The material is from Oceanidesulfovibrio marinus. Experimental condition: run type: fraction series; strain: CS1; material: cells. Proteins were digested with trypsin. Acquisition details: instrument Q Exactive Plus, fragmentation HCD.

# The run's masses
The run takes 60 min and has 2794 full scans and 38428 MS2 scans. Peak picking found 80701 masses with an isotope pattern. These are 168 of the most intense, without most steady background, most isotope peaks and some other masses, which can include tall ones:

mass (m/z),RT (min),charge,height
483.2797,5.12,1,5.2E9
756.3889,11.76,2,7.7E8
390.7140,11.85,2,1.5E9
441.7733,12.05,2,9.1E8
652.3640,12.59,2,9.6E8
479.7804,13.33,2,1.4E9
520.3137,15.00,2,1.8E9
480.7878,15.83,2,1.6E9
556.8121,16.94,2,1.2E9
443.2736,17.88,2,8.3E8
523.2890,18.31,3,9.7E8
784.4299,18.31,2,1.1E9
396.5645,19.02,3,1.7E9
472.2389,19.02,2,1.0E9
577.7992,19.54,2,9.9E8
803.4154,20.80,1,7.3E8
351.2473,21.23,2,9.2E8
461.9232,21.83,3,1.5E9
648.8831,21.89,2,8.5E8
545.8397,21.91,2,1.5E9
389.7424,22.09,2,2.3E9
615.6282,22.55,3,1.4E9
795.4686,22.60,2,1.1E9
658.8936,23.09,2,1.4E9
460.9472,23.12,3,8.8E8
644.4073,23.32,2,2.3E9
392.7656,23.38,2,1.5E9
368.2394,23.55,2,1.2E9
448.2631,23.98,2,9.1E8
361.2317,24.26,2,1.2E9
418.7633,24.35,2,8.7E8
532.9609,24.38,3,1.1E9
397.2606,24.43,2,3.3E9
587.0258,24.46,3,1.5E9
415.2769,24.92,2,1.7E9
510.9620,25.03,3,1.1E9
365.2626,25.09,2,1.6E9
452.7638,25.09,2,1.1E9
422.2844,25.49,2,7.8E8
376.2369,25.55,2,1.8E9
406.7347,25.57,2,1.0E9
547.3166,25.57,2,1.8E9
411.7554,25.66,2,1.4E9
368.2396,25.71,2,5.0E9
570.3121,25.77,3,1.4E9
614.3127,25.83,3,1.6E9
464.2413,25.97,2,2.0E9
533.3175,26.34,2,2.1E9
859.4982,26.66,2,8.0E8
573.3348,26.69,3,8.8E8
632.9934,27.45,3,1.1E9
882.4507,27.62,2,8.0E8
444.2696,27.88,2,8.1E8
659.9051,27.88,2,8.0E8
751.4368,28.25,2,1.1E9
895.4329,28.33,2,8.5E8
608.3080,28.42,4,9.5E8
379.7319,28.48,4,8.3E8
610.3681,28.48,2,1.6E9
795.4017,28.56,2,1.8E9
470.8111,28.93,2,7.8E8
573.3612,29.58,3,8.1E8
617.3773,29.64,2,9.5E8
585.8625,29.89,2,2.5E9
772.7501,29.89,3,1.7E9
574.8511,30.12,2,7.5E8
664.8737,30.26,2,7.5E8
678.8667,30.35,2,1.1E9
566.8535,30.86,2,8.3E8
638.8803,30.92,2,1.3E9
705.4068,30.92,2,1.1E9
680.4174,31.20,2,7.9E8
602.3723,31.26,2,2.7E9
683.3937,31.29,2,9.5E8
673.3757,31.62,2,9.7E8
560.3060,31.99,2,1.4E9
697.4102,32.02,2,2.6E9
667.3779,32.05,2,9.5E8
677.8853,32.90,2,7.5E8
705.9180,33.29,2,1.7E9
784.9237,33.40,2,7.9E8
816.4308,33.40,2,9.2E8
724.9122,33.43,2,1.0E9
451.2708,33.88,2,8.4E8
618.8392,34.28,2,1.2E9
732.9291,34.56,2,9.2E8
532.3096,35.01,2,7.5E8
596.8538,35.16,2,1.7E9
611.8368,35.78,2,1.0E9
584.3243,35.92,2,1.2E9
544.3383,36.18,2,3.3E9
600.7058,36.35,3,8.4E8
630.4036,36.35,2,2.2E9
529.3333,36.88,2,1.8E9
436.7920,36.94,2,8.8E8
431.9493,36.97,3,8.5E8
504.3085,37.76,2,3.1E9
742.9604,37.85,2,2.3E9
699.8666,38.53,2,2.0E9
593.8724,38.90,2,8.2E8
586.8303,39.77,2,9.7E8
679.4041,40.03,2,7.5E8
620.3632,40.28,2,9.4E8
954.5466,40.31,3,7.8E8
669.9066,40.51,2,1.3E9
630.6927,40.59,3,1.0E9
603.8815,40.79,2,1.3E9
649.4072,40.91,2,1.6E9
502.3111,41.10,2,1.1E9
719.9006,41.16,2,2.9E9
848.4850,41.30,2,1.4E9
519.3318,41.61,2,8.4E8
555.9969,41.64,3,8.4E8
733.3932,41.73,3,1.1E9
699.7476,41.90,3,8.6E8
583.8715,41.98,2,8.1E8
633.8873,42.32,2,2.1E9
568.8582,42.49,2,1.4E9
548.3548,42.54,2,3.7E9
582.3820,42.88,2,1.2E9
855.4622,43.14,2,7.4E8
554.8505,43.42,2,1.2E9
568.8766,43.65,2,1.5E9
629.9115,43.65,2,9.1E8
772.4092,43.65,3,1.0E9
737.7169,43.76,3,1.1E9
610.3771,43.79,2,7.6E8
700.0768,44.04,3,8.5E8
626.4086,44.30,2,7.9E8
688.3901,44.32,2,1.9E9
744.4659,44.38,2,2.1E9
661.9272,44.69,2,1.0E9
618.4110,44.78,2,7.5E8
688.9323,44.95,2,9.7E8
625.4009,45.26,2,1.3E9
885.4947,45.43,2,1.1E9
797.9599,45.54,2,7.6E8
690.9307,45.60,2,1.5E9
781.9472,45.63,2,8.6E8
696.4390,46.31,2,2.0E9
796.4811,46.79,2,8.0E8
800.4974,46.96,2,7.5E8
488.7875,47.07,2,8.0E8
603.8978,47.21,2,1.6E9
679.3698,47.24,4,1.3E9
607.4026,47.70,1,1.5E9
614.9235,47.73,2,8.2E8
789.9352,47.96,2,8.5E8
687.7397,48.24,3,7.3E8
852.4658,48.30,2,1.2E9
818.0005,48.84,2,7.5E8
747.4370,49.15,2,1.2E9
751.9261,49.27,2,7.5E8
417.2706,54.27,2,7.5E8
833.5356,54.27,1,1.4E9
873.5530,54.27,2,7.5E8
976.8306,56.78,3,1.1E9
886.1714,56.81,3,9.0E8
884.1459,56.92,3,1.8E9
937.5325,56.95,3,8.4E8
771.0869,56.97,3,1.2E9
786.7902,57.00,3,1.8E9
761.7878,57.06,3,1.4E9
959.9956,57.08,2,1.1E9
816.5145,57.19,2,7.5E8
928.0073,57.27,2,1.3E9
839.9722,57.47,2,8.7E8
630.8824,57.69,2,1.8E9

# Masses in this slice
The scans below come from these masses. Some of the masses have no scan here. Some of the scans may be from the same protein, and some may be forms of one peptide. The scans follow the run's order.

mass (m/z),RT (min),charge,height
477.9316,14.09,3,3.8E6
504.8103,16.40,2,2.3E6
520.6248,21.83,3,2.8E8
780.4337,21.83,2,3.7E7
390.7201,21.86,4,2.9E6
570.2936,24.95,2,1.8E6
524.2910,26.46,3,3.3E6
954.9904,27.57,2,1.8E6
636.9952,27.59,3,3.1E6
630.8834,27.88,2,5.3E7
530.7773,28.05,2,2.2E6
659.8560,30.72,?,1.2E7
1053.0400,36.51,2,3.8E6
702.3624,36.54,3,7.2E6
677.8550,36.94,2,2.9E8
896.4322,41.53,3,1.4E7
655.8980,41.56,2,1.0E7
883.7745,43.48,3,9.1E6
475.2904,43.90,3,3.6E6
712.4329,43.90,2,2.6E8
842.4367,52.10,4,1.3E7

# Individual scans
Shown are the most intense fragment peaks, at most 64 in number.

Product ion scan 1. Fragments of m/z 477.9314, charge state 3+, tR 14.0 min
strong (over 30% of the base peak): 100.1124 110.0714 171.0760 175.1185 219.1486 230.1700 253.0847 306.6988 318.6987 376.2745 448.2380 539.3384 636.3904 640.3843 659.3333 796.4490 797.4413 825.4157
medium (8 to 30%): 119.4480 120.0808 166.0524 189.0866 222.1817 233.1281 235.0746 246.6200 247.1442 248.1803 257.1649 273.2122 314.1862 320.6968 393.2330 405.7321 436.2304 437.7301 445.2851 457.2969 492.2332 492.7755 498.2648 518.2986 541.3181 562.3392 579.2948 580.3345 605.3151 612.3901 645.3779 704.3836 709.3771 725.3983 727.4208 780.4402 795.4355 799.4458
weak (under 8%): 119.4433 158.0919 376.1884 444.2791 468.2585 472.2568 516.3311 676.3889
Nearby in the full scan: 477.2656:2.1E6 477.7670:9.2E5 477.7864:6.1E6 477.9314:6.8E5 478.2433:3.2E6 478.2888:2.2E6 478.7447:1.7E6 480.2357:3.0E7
Fragment matches:
376.2745,y1
539.3384,y2
636.3904,y3
318.6987,y3^2
492.7755,y6^2
448.2380,b1
659.3333,b3
472.2568,prec-NH3^3
110.0714,imm H
230.1700,tag ion
Call: (+229.16)-W(+31.99)PNHPYK(+229.16) (confidence 0.90)

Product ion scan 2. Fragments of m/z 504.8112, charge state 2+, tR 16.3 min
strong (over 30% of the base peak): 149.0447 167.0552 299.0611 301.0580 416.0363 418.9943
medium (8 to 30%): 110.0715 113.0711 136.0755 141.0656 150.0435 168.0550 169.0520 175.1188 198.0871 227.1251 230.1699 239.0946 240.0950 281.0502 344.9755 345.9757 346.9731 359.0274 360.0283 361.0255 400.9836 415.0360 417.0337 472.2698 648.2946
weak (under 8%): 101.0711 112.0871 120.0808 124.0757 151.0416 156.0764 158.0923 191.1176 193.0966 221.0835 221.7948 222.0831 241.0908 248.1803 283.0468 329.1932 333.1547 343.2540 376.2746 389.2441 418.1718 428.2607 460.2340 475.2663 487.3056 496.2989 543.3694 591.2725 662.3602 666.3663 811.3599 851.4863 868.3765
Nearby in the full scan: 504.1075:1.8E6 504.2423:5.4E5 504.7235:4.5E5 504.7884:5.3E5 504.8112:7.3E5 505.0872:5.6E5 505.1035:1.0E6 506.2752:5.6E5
Fragment matches:
175.1188,y1
666.3663,y6
343.2540,b1
543.3694,b3
389.2441,b5^2
158.0923,y1-NH3
496.2989,prec-NH3^2
110.0715,imm H
112.0871,imm R-NH3
230.1699,tag ion
Call: (+229.16)-LLSPHGR (confidence 0.90)

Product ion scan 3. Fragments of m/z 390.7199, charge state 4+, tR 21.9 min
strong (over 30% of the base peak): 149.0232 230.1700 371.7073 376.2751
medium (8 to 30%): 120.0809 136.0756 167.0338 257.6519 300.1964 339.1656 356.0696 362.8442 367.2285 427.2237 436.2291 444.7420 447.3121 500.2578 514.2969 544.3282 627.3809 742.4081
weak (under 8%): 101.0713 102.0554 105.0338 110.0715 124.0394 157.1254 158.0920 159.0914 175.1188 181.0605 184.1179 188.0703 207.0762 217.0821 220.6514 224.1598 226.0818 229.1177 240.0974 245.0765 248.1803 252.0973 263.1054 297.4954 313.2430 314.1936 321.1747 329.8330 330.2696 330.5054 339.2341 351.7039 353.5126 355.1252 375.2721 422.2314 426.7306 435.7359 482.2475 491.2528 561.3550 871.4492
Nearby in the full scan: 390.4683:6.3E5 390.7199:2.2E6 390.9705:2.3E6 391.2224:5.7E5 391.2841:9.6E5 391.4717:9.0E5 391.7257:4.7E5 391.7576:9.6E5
Fragment matches:
376.2751,y1
447.3121,y2
224.1598,y2^2
561.3550,y3
367.2285,b1
184.1179,b1^2
514.2969,b2
257.6519,b2^2
627.3809,b3
314.1936,b3^2
742.4081,b4
371.7073,b4^2
871.4492,b5
436.2291,b5^2
500.2578,b6^2
544.3282,y3-NH3
427.2237,b5-H2O^2
491.2528,b6-H2O^2
339.2341,a1
217.0821,internal DE-CO
229.1177,internal LD
245.0765,internal DE
101.0713,imm Q
102.0554,imm E
110.0715,imm H
120.0809,imm F
230.1700,tag ion
Call: (+229.16)-HFLDEQNAK(+229.16) (confidence 0.99)

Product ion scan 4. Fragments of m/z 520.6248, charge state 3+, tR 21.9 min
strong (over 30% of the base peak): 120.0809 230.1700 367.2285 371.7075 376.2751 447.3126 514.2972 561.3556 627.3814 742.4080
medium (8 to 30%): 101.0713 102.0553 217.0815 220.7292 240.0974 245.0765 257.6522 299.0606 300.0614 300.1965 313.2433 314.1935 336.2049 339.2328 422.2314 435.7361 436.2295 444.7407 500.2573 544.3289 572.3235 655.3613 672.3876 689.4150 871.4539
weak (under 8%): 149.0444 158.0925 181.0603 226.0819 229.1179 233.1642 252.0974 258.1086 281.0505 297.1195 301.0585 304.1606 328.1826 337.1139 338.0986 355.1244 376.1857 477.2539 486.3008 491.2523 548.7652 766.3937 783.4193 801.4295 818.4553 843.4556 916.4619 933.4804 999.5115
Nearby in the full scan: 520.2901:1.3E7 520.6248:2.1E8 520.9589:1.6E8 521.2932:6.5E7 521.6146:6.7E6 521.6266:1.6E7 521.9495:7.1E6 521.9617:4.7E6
Same neutral mass as scan 3, in a different charge state and at about the same time. The peaks in common include scan 3's b4, b4^2, b5, b5^2, b6^2, y1, y2 and y3.
Fragment matches:
376.2751,y1
447.3126,y2
561.3556,y3
689.4150,y4
818.4553,y5
933.4804,y6
367.2285,b1
514.2972,b2
257.6522,b2^2
627.3814,b3
314.1935,b3^2
742.4080,b4
371.7075,b4^2
871.4539,b5
436.2295,b5^2
999.5115,b6
500.2573,b6^2
544.3289,y3-NH3
672.3876,y4-NH3
801.4295,y5-NH3
916.4619,y6-NH3
491.2523,b6-H2O^2
548.7652,b7-NH3^2
339.2328,a1
486.3008,a2
843.4556,a5
217.0815,internal DE-CO
229.1179,internal LD
240.0974,internal EQ-H2O
245.0765,internal DE
258.1086,internal EQ
376.1857,internal FLD
101.0713,imm Q
102.0553,imm E
120.0809,imm F
230.1700,tag ion
Call: (+229.16)-HFLDEQNAK(+229.16) (confidence 0.99)

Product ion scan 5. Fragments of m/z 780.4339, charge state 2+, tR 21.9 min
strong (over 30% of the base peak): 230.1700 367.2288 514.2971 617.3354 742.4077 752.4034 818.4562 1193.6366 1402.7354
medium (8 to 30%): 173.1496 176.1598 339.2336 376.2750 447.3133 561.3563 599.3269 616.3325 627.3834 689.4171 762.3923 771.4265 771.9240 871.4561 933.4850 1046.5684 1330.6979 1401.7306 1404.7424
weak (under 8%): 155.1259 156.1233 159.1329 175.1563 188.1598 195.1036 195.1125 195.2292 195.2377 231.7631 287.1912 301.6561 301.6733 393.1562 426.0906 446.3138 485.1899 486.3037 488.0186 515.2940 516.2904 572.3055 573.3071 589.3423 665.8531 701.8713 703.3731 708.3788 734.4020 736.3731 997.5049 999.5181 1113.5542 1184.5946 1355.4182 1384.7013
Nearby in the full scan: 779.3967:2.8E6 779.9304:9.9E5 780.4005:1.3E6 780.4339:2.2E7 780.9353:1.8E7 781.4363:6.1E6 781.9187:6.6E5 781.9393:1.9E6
The same neutral mass as scan 4, in a different charge state and at about the same time. The peaks in common include that scan's b5, b6, y1, y2, y3, y4, y5 and y6.
Fragment matches:
376.2750,y1
447.3133,y2
561.3563,y3
689.4171,y4
818.4562,y5
933.4850,y6
1046.5684,y7
1193.6366,y8
367.2288,b1
514.2971,b2
627.3834,b3
742.4077,b4
871.4561,b5
999.5181,b6
1113.5542,b7
1184.5946,b8
339.2336,a1
486.3037,a2
771.4265,prec-H2O^2
771.9240,prec-NH3^2
230.1700,tag ion
Call: (+229.16)-HFLDEQNAK(+229.16) (confidence 0.99)

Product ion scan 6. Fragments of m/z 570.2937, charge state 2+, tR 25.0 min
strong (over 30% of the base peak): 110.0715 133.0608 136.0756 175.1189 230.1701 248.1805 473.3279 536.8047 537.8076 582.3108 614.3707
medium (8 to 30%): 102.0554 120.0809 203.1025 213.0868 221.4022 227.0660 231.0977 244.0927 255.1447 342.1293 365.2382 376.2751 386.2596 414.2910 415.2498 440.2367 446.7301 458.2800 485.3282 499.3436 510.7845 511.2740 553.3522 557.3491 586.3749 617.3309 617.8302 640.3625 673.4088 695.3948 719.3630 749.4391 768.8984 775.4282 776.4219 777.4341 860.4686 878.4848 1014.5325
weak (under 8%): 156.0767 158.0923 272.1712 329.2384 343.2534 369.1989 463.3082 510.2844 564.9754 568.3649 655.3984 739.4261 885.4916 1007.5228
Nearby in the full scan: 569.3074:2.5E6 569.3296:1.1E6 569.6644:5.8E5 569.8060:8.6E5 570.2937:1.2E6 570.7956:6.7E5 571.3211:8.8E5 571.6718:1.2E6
Fragment matches:
133.0608,y1
329.2384,b1
458.2800,b2
557.3491,b3
614.3707,b4
777.4341,b5
878.4848,b6
1007.5228,b7
244.0927,y2-H2O
860.4686,b6-H2O
586.3749,a4
749.4391,a5
102.0554,imm E
136.0756,imm Y
230.1701,tag ion
Call: (+229.16)-VEVGYTEN (confidence 0.99)

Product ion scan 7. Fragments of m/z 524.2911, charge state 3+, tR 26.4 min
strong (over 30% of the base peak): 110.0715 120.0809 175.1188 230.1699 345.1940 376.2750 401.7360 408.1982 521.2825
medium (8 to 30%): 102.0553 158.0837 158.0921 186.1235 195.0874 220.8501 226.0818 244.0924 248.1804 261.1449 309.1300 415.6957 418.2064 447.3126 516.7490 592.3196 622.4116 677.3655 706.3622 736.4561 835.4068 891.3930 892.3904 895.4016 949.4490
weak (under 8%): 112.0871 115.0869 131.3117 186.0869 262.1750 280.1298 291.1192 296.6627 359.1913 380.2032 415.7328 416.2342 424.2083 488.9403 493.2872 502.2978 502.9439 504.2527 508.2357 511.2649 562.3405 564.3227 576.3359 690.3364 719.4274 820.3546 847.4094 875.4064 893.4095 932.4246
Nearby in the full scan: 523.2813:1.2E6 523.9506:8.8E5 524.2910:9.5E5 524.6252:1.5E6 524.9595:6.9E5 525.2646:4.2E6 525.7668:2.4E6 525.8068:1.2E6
Fragment matches:
376.2750,y1
262.1750,y2^2
622.4116,y3
736.4561,y4
195.0874,b2
309.1300,b3
408.1982,b4
521.2825,b5
261.1449,b5^2
592.3196,b6
296.6627,b6^2
706.3622,b7
835.4068,b8
418.2064,b8^2
949.4490,b9
719.4274,y4-NH3
291.1192,b3-H2O
504.2527,b5-NH3
932.4246,b9-NH3
380.2032,a4
493.2872,a5
564.3227,a6
158.0921,internal AN-CO
186.0869,internal AN
226.0818,internal NE-H2O
244.0924,internal NE
102.0553,imm E
110.0715,imm H
120.0809,imm F
230.1699,tag ion
Call: HGNVLANENVFK(+229.16) (confidence 0.99)

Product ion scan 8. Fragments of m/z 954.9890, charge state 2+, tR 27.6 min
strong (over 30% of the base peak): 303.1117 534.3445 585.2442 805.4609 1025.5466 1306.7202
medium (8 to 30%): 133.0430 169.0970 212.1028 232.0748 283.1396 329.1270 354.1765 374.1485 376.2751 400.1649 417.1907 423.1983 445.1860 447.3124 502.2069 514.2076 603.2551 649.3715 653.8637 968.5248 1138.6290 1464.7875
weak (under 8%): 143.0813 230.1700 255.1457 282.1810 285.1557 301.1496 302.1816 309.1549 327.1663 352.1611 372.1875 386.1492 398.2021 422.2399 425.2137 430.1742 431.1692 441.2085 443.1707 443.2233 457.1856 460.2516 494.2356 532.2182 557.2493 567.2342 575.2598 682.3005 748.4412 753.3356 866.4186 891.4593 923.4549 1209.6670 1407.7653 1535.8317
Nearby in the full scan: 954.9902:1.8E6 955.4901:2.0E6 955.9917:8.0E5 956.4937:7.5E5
Fragment matches:
376.2751,y1
447.3124,y2
534.3445,y3
649.3715,y4
748.4412,y5
805.4609,y6
968.5248,y7
1025.5466,y8
1138.6290,y9
1209.6670,y10
1306.7202,y11
653.8637,y11^2
1407.7653,y12
1464.7875,y13
1535.8317,y14
143.0813,b2
303.1117,b3
374.1485,b4
445.1860,b5
502.2069,b6
603.2551,b7
585.2442,b7-H2O
682.3005,b8-H2O
753.3356,b9-H2O
866.4186,b10-H2O
417.1907,a5
575.2598,a7
169.0970,internal PA
232.0748,internal AC(+57.02)
282.1810,internal PAI
301.1496,internal AAGT
327.1663,internal AGTP
133.0430,imm C(cam)
230.1700,tag ion
Call: AAC(+57.02)AAGTPAIGYGVDSAK(+229.16) (confidence 0.99)

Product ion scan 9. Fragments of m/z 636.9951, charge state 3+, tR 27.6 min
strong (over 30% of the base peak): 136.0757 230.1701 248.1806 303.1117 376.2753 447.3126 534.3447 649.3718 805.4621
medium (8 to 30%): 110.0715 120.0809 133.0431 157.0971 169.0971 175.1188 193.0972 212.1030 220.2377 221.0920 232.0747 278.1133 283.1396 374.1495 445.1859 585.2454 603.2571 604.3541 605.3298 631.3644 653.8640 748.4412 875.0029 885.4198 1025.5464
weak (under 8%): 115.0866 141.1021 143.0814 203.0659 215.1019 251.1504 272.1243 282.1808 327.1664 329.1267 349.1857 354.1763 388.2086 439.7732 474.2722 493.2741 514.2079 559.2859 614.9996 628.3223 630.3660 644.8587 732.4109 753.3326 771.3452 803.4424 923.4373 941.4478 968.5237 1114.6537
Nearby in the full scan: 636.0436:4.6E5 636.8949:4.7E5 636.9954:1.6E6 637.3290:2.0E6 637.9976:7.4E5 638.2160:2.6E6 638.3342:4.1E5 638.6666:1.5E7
Same neutral mass as scan 8, at another charge and at about the same time. Shared peaks include that scan's y2, y3, y4, y5, y6, y7, y8 and y11^2.
Fragment matches:
376.2753,y1
447.3126,y2
534.3447,y3
649.3718,y4
748.4412,y5
805.4621,y6
968.5237,y7
1025.5464,y8
653.8640,y11^2
143.0814,b2
303.1117,b3
374.1495,b4
445.1859,b5
603.2571,b7
771.3452,b9
941.4478,b11
631.3644,y4-H2O
644.8587,y11-H2O^2
585.2454,b7-H2O
753.3326,b9-H2O
923.4373,b11-H2O
115.0866,a2
141.1021,internal PA-CO
157.0971,internal GV
169.0971,internal PA
193.0972,internal GY-CO
203.0659,internal DS
215.1019,internal VD
221.0920,internal GY
232.0747,internal AC(+57.02)
272.1243,internal GVD
278.1133,internal GYG
282.1808,internal PAI
327.1664,internal AGTP
559.2859,internal PAIGYG
133.0431,imm C(cam)
136.0757,imm Y
230.1701,tag ion
Call: AAC(+57.02)AAGTPAIGYGVDSAK(+229.16) (confidence 0.99)

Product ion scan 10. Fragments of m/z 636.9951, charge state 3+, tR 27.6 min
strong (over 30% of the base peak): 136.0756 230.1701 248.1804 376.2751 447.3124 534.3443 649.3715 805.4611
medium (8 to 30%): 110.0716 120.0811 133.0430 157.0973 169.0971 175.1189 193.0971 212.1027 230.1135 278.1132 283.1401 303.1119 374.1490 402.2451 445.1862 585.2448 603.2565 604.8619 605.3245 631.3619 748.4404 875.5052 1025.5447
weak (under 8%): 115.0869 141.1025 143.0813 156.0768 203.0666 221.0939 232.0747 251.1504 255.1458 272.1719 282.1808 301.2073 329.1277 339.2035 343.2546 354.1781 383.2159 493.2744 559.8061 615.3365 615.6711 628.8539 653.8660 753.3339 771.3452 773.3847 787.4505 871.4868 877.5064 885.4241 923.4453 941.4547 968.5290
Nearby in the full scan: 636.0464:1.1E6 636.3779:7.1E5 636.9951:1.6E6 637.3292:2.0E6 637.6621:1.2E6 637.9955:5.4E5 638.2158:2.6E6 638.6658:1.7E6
Same precursor as scan 9 and at about the same time. Shared peaks include that scan's y2, y3, y4, y5, y6, y7, y8 and y11^2.
Fragment matches:
376.2751,y1
447.3124,y2
534.3443,y3
649.3715,y4
748.4404,y5
805.4611,y6
968.5290,y7
1025.5447,y8
653.8660,y11^2
143.0813,b2
303.1119,b3
374.1490,b4
445.1862,b5
603.2565,b7
771.3452,b9
941.4547,b11
631.3619,y4-H2O
787.4505,y6-H2O
585.2448,b7-H2O
753.3339,b9-H2O
923.4453,b11-H2O
115.0869,a2
141.1025,internal PA-CO
157.0973,internal GV
169.0971,internal PA
193.0971,internal GY-CO
203.0666,internal DS
212.1027,internal AGT-H2O
221.0939,internal GY
230.1135,internal AGT
232.0747,internal AC(+57.02)
278.1132,internal GYG
282.1808,internal PAI
339.2035,internal PAIG
133.0430,imm C(cam)
136.0756,imm Y
230.1701,tag ion
Call: AAC(+57.02)AAGTPAIGYGVDSAK(+229.16) (confidence 0.99)

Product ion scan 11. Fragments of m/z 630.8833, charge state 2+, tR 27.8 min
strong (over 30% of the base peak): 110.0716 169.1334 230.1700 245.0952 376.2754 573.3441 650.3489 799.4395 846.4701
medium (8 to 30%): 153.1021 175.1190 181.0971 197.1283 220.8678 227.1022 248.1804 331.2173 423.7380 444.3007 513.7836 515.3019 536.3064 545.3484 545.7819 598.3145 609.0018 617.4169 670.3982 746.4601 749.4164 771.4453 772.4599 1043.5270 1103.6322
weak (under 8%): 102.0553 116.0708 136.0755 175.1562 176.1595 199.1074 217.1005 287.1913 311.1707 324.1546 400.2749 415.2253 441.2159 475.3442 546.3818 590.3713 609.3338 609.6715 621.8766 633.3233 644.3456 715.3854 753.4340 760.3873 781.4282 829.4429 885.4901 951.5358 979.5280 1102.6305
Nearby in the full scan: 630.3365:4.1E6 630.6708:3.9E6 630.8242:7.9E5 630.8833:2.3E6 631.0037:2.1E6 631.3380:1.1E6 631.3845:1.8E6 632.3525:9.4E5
Fragment matches:
376.2754,y1
546.3818,y3
617.4169,y4
746.4601,y5
287.1913,b1
400.2749,b2
515.3019,b3
644.3456,b4
715.3854,b5
885.4901,b7
621.8766,prec-H2O^2
102.0553,imm E
230.1700,tag ion
Call: (+229.16)-GLDEAGIK(+229.16) (confidence 0.90)
Another precursor seems to contribute: (+229.16)-TLEPEPM(+15.99)PVNC(+57.02)K(+229.16) [z=3] - b2 444.3007, y2 536.3064, b3 573.3441, y3 650.3489, b4 670.3982, y4 749.4164, b5 799.4395, y5 846.4701, b7 1043.5270

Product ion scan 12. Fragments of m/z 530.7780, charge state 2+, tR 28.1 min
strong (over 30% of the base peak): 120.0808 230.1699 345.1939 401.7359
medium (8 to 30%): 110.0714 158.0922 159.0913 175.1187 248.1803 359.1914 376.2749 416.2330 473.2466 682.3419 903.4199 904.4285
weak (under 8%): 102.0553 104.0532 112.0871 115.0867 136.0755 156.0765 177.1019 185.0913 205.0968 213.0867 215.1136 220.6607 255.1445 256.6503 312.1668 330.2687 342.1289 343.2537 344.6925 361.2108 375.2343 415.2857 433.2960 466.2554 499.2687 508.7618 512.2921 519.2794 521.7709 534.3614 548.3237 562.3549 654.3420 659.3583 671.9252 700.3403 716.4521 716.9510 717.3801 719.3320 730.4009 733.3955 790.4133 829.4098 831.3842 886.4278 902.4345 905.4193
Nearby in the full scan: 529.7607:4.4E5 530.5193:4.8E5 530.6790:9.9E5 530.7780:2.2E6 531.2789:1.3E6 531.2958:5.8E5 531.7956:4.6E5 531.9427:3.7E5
Fragment matches:
175.1187,y1
700.3403,y6
361.2108,b1
519.2794,b3
682.3419,b4
829.4098,b5
886.4278,b6
158.0922,y1-NH3
215.1136,y2-NH3
521.7709,prec-H2O^2
104.0532,imm M
112.0871,imm R-NH3
120.0808,imm F
136.0755,imm Y
230.1699,tag ion
Call: (+229.16)-MGTYFGR (confidence 0.95)

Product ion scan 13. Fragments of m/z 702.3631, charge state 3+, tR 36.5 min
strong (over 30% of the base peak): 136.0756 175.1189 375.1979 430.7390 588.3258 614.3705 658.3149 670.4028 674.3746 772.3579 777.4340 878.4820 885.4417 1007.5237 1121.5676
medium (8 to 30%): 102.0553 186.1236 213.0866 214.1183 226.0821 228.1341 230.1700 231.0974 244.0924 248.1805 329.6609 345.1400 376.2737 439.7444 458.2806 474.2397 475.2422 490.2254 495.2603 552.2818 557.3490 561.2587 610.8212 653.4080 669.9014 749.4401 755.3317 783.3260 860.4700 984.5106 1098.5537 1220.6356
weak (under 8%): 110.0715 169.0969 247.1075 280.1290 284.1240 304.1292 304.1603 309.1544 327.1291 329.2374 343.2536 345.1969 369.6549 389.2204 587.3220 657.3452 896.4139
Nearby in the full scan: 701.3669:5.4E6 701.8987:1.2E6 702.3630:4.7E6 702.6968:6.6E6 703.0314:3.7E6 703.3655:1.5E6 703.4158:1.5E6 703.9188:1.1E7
Compared with scan 6, the neutral mass is about 965.49 Da heavier. The peaks in common include that scan's b1, b2, b3, b4, b5, b6 and b7. Shifted by that mass: scan 6's y1 to 1098.5537 (y10 here).
Fragment matches:
175.1189,y1
304.1603,y2
375.1979,y3
490.2254,y4
561.2587,y5
658.3149,y6
329.6609,y6^2
772.3579,y7
885.4417,y8
984.5106,y9
1098.5537,y10
329.2374,b1
458.2806,b2
557.3490,b3
614.3705,b4
777.4340,b5
878.4820,b6
1007.5237,b7
1121.5676,b8
1220.6356,b9
755.3317,y7-NH3
860.4700,b6-H2O
749.4401,a5
169.0969,internal PA
186.1236,internal NV-CO
213.0866,internal TE-H2O
214.1183,internal NV
226.0821,internal EN-H2O
228.1341,internal IN
231.0974,internal TE
244.0924,internal EN
284.1240,internal PAD
327.1291,internal TEN-H2O
345.1400,internal TEN
102.0553,imm E
136.0756,imm Y
230.1700,tag ion
Call: (+229.16)-VEVGYTENVINPADAER (confidence 0.99)

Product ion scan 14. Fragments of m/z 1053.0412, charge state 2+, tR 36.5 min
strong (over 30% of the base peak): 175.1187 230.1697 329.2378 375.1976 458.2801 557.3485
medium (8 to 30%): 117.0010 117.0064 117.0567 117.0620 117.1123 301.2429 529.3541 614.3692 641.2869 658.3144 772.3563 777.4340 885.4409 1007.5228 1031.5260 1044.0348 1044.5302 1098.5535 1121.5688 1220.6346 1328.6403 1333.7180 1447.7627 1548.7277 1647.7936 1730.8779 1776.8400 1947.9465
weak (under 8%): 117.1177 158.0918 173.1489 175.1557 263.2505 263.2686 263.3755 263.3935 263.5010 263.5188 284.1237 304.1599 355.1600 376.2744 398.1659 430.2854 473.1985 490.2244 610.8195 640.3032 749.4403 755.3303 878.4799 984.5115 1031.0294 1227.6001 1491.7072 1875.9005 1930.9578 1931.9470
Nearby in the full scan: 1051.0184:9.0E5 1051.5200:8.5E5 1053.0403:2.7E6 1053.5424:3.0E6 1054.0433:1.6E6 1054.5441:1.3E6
Same neutral mass as scan 13, at another charge and at about the same time. Recurring here: scan 13's y2, y3, y4, y6, y7, y8, y9 and y10.
Fragment matches:
175.1187,y1
304.1599,y2
375.1976,y3
490.2244,y4
658.3144,y6
772.3563,y7
885.4409,y8
984.5115,y9
1098.5535,y10
1227.6001,y11
1328.6403,y12
1491.7072,y13
1548.7277,y14
1647.7936,y15
1776.8400,y16
329.2378,b1
458.2801,b2
557.3485,b3
614.3692,b4
777.4340,b5
878.4799,b6
1007.5228,b7
1121.5688,b8
1220.6346,b9
1333.7180,b10
1447.7627,b11
1730.8779,b14
1930.9578,b16
158.0918,y1-NH3
473.1985,y4-NH3
640.3032,y6-H2O
641.2869,y6-NH3
755.3303,y7-NH3
301.2429,a1
430.2854,a2
529.3541,a3
749.4403,a5
1044.0348,prec-H2O^2
1044.5302,prec-NH3^2
284.1237,internal PAD
355.1600,internal PADA
398.1659,internal NPAD
230.1697,tag ion
1931.9470,b16 isotope
Call: (+229.16)-VEVGYTENVINPADAER (confidence 0.99)

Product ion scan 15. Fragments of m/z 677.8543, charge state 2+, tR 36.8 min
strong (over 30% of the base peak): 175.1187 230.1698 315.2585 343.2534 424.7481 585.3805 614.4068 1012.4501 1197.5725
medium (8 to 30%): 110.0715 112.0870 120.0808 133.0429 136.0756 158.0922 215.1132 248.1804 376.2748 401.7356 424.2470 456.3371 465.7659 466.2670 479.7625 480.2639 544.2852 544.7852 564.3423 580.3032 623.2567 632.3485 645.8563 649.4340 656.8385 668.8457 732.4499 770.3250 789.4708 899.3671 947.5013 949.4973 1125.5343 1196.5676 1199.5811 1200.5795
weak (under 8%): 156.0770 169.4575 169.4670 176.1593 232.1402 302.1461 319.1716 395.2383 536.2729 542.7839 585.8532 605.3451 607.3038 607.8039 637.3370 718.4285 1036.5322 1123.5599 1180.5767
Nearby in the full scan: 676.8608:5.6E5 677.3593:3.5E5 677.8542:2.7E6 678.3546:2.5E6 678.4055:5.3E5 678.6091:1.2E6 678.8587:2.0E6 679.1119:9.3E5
Fragment matches:
175.1187,y1
232.1402,y2
319.1716,y3
623.2567,y6
770.3250,y7
899.3671,y8
1012.4501,y9
343.2534,b1
456.3371,b2
585.3805,b3
732.4499,b4
789.4708,b5
949.4973,b6
1036.5322,b7
1123.5599,b8
1180.5767,b9
158.0922,y1-NH3
215.1132,y2-NH3
302.1461,y3-NH3
315.2585,a1
668.8457,prec-H2O^2
112.0870,imm R-NH3
120.0808,imm F
133.0429,imm C(cam)
230.1698,tag ion
Call: (+229.16)-ILEFGC(+57.02)SSGR (confidence 0.99)

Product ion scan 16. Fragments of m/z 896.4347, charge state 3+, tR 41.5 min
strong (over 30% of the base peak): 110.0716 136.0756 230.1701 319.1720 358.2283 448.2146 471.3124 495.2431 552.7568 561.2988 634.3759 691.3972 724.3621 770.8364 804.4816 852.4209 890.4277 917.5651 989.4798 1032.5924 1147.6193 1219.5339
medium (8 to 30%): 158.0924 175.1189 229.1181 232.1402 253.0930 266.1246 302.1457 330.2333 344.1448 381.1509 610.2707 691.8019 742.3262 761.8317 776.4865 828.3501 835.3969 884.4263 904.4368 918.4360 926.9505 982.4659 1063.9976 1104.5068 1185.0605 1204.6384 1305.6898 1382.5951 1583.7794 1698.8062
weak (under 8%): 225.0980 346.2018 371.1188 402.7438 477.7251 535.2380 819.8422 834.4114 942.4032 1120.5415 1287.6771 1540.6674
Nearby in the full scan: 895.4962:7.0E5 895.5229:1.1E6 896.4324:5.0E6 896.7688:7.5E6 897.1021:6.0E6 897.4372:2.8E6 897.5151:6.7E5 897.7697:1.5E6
Fragment matches:
175.1189,y1
232.1402,y2
319.1720,y3
448.2146,y4
561.2988,y5
724.3621,y6
852.4209,y7
989.4798,y8
495.2431,y8^2
1104.5068,y9
552.7568,y9^2
1219.5339,y10
610.2707,y10^2
1382.5951,y11
691.8019,y11^2
742.3262,y12^2
1540.6674,y13
770.8364,y13^2
828.3501,y14^2
942.4032,y16^2
358.2283,b1
471.3124,b2
634.3759,b3
691.3972,b4
804.4816,b5
917.5651,b6
1032.5924,b7
1147.6193,b8
1204.6384,b9
1305.6898,b10
1583.7794,b12
1698.8062,b13
918.4360,b14^2
982.4659,b15^2
1063.9976,b16^2
1120.5415,b17^2
1185.0605,b18^2
158.0924,y1-NH3
302.1457,y3-NH3
834.4114,y7-H2O
835.3969,y7-NH3
761.8317,y13-H2O^2
819.8422,y14-NH3^2
1287.6771,b10-H2O
330.2333,a1
776.4865,a5
890.4277,prec-H2O^3
225.0980,internal DH-CO
229.1181,internal LD
253.0930,internal DH
266.1246,internal HQ
344.1448,internal LDD
381.1509,internal DHQ
110.0716,imm H
136.0756,imm Y
230.1701,tag ion
Call: (+229.16)-QLYGILDDGTYDDHQYLESGR (confidence 0.99)

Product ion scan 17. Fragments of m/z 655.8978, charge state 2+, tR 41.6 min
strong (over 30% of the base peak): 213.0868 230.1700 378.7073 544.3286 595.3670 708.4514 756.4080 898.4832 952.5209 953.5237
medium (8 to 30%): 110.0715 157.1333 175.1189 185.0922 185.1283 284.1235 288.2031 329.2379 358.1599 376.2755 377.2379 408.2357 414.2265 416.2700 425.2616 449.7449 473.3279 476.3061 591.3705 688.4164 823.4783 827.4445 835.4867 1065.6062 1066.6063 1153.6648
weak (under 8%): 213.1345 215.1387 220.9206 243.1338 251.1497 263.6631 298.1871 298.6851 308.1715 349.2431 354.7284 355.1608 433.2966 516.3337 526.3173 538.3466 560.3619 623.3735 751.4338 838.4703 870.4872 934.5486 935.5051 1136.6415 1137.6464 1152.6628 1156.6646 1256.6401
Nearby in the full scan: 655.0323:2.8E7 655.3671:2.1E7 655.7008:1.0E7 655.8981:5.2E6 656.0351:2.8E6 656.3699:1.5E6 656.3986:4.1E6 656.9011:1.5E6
Fragment matches:
376.2755,y1
473.3279,y2
560.3619,y3
688.4164,y5
835.4867,y6
934.5486,y7
377.2379,b1
476.3061,b2
623.3735,b3
751.4338,b5
838.4703,b6
349.2431,a1
230.1700,tag ion
Call: (+229.16)-FVFGASPK(+229.16) (confidence 0.90)
Another precursor seems to contribute: (+229.16)-VSQPDAAIEDIGIHIR [z=3] - y1 175.1189, y2 288.2031, b2 416.2700, y3 425.2616, y4 538.3466, b3 544.3286, y5 595.3670, y6 708.4514, b5 756.4080, y7 823.4783, b6 827.4445, b7 898.4832, y8 952.5209, y9 1065.6062, y10 1136.6415

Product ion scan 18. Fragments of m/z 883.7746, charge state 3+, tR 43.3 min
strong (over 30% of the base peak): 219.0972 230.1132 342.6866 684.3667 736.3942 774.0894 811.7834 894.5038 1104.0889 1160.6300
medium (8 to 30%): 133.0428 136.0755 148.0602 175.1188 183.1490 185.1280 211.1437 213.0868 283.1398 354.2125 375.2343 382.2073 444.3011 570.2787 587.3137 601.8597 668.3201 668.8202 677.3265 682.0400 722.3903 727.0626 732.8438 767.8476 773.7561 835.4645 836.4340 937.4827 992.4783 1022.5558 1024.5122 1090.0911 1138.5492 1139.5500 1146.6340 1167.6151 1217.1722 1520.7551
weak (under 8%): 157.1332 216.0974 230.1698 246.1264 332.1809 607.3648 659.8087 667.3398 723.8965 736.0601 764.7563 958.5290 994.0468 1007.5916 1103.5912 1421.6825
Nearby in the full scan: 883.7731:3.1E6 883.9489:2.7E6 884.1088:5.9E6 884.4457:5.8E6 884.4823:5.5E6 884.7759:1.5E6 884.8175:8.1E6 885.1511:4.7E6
Fragment matches:
175.1188,y1
375.2343,y3
587.3137,y5
684.3667,y6
342.6866,y6^2
894.5038,y8
1007.5916,y9
1167.6151,y10
444.3011,b2
607.3648,b3
722.3903,b4
836.4340,b5
937.4827,b6
1024.5122,b7
1138.5492,b8
667.3398,y6-NH3
133.0428,imm C(cam)
136.0755,imm Y
230.1698,tag ion
Call: (+229.16)-TIYDNTSNNTEC(+57.02)LPLPPDSLR (confidence 0.99)

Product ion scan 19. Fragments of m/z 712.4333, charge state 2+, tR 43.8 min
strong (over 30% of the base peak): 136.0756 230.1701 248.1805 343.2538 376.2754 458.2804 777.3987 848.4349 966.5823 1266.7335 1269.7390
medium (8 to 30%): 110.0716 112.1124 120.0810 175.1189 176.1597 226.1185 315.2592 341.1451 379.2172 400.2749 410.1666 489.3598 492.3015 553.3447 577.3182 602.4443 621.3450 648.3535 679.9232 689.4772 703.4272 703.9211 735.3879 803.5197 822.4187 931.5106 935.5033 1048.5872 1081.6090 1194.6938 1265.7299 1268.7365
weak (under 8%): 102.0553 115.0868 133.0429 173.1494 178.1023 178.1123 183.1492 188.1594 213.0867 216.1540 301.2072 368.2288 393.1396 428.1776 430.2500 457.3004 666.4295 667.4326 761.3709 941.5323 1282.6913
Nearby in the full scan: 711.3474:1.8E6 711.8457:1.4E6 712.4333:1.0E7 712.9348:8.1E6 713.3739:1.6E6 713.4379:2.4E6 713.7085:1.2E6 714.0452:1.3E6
Fragment matches:
376.2754,y1
489.3598,y2
602.4443,y3
689.4772,y4
803.5197,y5
966.5823,y6
1081.6090,y7
343.2538,b1
458.2804,b2
621.3450,b3
735.3879,b4
822.4187,b5
935.5033,b6
1048.5872,b7
315.2592,a1
703.4272,prec-H2O^2
703.9211,prec-NH3^2
393.1396,internal DYN
136.0756,imm Y
230.1701,tag ion
Call: (+229.16)-LDYNSLLK(+229.16) (confidence 0.99)

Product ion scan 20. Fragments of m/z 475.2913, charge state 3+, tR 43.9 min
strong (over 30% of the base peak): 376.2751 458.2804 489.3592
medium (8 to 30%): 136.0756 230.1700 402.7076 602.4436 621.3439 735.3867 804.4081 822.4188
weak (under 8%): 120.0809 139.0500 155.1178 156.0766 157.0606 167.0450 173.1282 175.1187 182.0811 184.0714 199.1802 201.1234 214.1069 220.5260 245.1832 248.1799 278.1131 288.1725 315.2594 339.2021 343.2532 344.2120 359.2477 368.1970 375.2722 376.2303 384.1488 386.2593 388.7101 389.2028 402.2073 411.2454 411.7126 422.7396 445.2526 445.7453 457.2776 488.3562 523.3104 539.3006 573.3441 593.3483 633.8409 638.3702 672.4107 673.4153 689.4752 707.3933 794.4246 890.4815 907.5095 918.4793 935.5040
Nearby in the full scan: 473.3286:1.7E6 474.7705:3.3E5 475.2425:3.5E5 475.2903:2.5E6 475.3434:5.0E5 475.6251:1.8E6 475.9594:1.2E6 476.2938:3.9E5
The same neutral mass as scan 19, in a different charge state and at about the same time. Shared peaks include scan 19's b3, b4, b5, b6, y1, y2, y3 and y4.
Fragment matches:
376.2751,y1
489.3592,y2
245.1832,y2^2
602.4436,y3
689.4752,y4
343.2532,b1
458.2804,b2
621.3439,b3
735.3867,b4
822.4188,b5
935.5040,b6
359.2477,y1-NH3
804.4081,b5-H2O
918.4793,b6-NH3
315.2594,a1
593.3483,a3
707.3933,a4
794.4246,a5
907.5095,a6
173.1282,internal SL-CO
201.1234,internal SL
278.1131,internal YN
136.0756,imm Y
230.1700,tag ion
Call: (+229.16)-LDYNSLLK(+229.16) (confidence 0.99)

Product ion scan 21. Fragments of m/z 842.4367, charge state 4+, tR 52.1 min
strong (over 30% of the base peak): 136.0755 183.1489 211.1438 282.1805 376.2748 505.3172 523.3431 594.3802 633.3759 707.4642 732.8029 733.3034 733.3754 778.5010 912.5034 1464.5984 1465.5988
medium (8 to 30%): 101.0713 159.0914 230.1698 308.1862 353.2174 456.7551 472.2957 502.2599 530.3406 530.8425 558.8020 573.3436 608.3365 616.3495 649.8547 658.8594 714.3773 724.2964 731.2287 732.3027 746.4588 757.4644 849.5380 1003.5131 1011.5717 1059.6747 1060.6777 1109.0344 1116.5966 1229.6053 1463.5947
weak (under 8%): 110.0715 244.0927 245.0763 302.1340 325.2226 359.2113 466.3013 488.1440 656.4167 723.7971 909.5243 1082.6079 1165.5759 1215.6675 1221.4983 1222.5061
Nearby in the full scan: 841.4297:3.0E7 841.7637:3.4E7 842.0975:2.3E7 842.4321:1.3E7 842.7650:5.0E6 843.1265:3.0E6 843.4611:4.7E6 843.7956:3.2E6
Fragment matches:
376.2748,y1
505.3172,y2
633.3759,y3
746.4588,y4
909.5243,y5
656.4167,b4
757.4644,b5
1109.0344,b18^2
1165.5759,b19^2
1229.6053,b20^2
616.3495,y3-NH3
308.1862,y3-H2O^2
101.0713,imm Q
110.0715,imm H
136.0755,imm Y
159.0914,imm W
230.1698,tag ion
Call: (+229.16)-ALLETIDDQGWTTAHYDGIQYLQEK(+229.16) (confidence 0.90)

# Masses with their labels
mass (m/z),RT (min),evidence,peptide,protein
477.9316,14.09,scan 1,(+229.16)-W(+31.99)PNHPYK(+229.16),Class I SAM-dependent methyltransferase (A0ABX6NHS8)
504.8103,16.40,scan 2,(+229.16)-LLSPHGR,Class I SAM-dependent methyltransferase (A0ABX6NHS8)
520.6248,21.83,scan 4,(+229.16)-HFLDEQNAK(+229.16),Class I SAM-dependent methyltransferase (A0ABX6NHS8)
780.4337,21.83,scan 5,(+229.16)-HFLDEQNAK(+229.16),Class I SAM-dependent methyltransferase (A0ABX6NHS8)
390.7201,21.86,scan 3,(+229.16)-HFLDEQNAK(+229.16),Class I SAM-dependent methyltransferase (A0ABX6NHS8)
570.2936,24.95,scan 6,(+229.16)-VEVGYTEN,BMP family ABC transporter substrate-binding protein (A0ABX6NJ83)
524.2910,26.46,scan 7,HGNVLANENVFK(+229.16),Class I SAM-dependent methyltransferase (A0ABX6NHS8)
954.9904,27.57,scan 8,AAC(+57.02)AAGTPAIGYGVDSAK(+229.16),BMP family ABC transporter substrate-binding protein (A0ABX6NJ83)
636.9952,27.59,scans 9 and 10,AAC(+57.02)AAGTPAIGYGVDSAK(+229.16),BMP family ABC transporter substrate-binding protein (A0ABX6NJ83)
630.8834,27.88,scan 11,(+229.16)-GLDEAGIK(+229.16),BMP family ABC transporter substrate-binding protein (A0ABX6NJ83)
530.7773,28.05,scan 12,(+229.16)-MGTYFGR,BMP family ABC transporter substrate-binding protein (A0ABX6NJ83)
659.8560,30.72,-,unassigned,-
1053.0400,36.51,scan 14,(+229.16)-VEVGYTENVINPADAER,BMP family ABC transporter substrate-binding protein (A0ABX6NJ83)
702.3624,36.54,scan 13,(+229.16)-VEVGYTENVINPADAER,BMP family ABC transporter substrate-binding protein (A0ABX6NJ83)
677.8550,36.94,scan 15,(+229.16)-ILEFGC(+57.02)SSGR,Class I SAM-dependent methyltransferase (A0ABX6NHS8)
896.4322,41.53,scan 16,(+229.16)-QLYGILDDGTYDDHQYLESGR,Class I SAM-dependent methyltransferase (A0ABX6NHS8)
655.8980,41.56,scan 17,(+229.16)-FVFGASPK(+229.16),Class I SAM-dependent methyltransferase (A0ABX6NHS8)
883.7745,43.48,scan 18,(+229.16)-TIYDNTSNNTEC(+57.02)LPLPPDSLR,Class I SAM-dependent methyltransferase (A0ABX6NHS8)
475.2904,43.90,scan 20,(+229.16)-LDYNSLLK(+229.16),Class I SAM-dependent methyltransferase (A0ABX6NHS8)
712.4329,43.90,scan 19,(+229.16)-LDYNSLLK(+229.16),Class I SAM-dependent methyltransferase (A0ABX6NHS8)
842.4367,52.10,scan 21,(+229.16)-ALLETIDDQGWTTAHYDGIQYLQEK(+229.16),BMP family ABC transporter substrate-binding protein (A0ABX6NJ83)

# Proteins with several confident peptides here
- Scans 1, 2, 3, 4, 5, 7, 15, 16, 17, 18, 19 and 20: 9 peptides of Class I SAM-dependent methyltransferase (E8L03_13100, A0ABX6NHS8). These scans cover residues 51-100, 115-124, 203-209 and 227-262 of its 302 residues.
- Scans 6, 8, 9, 10, 11, 12, 13, 14 and 21: 6 peptides of BMP family ABC transporter substrate-binding protein (E8L03_18100, A0ABX6NJ83). These scans cover residues 38-62, 67-83, 131-137, 182-189 and 237-254 of its 370 residues.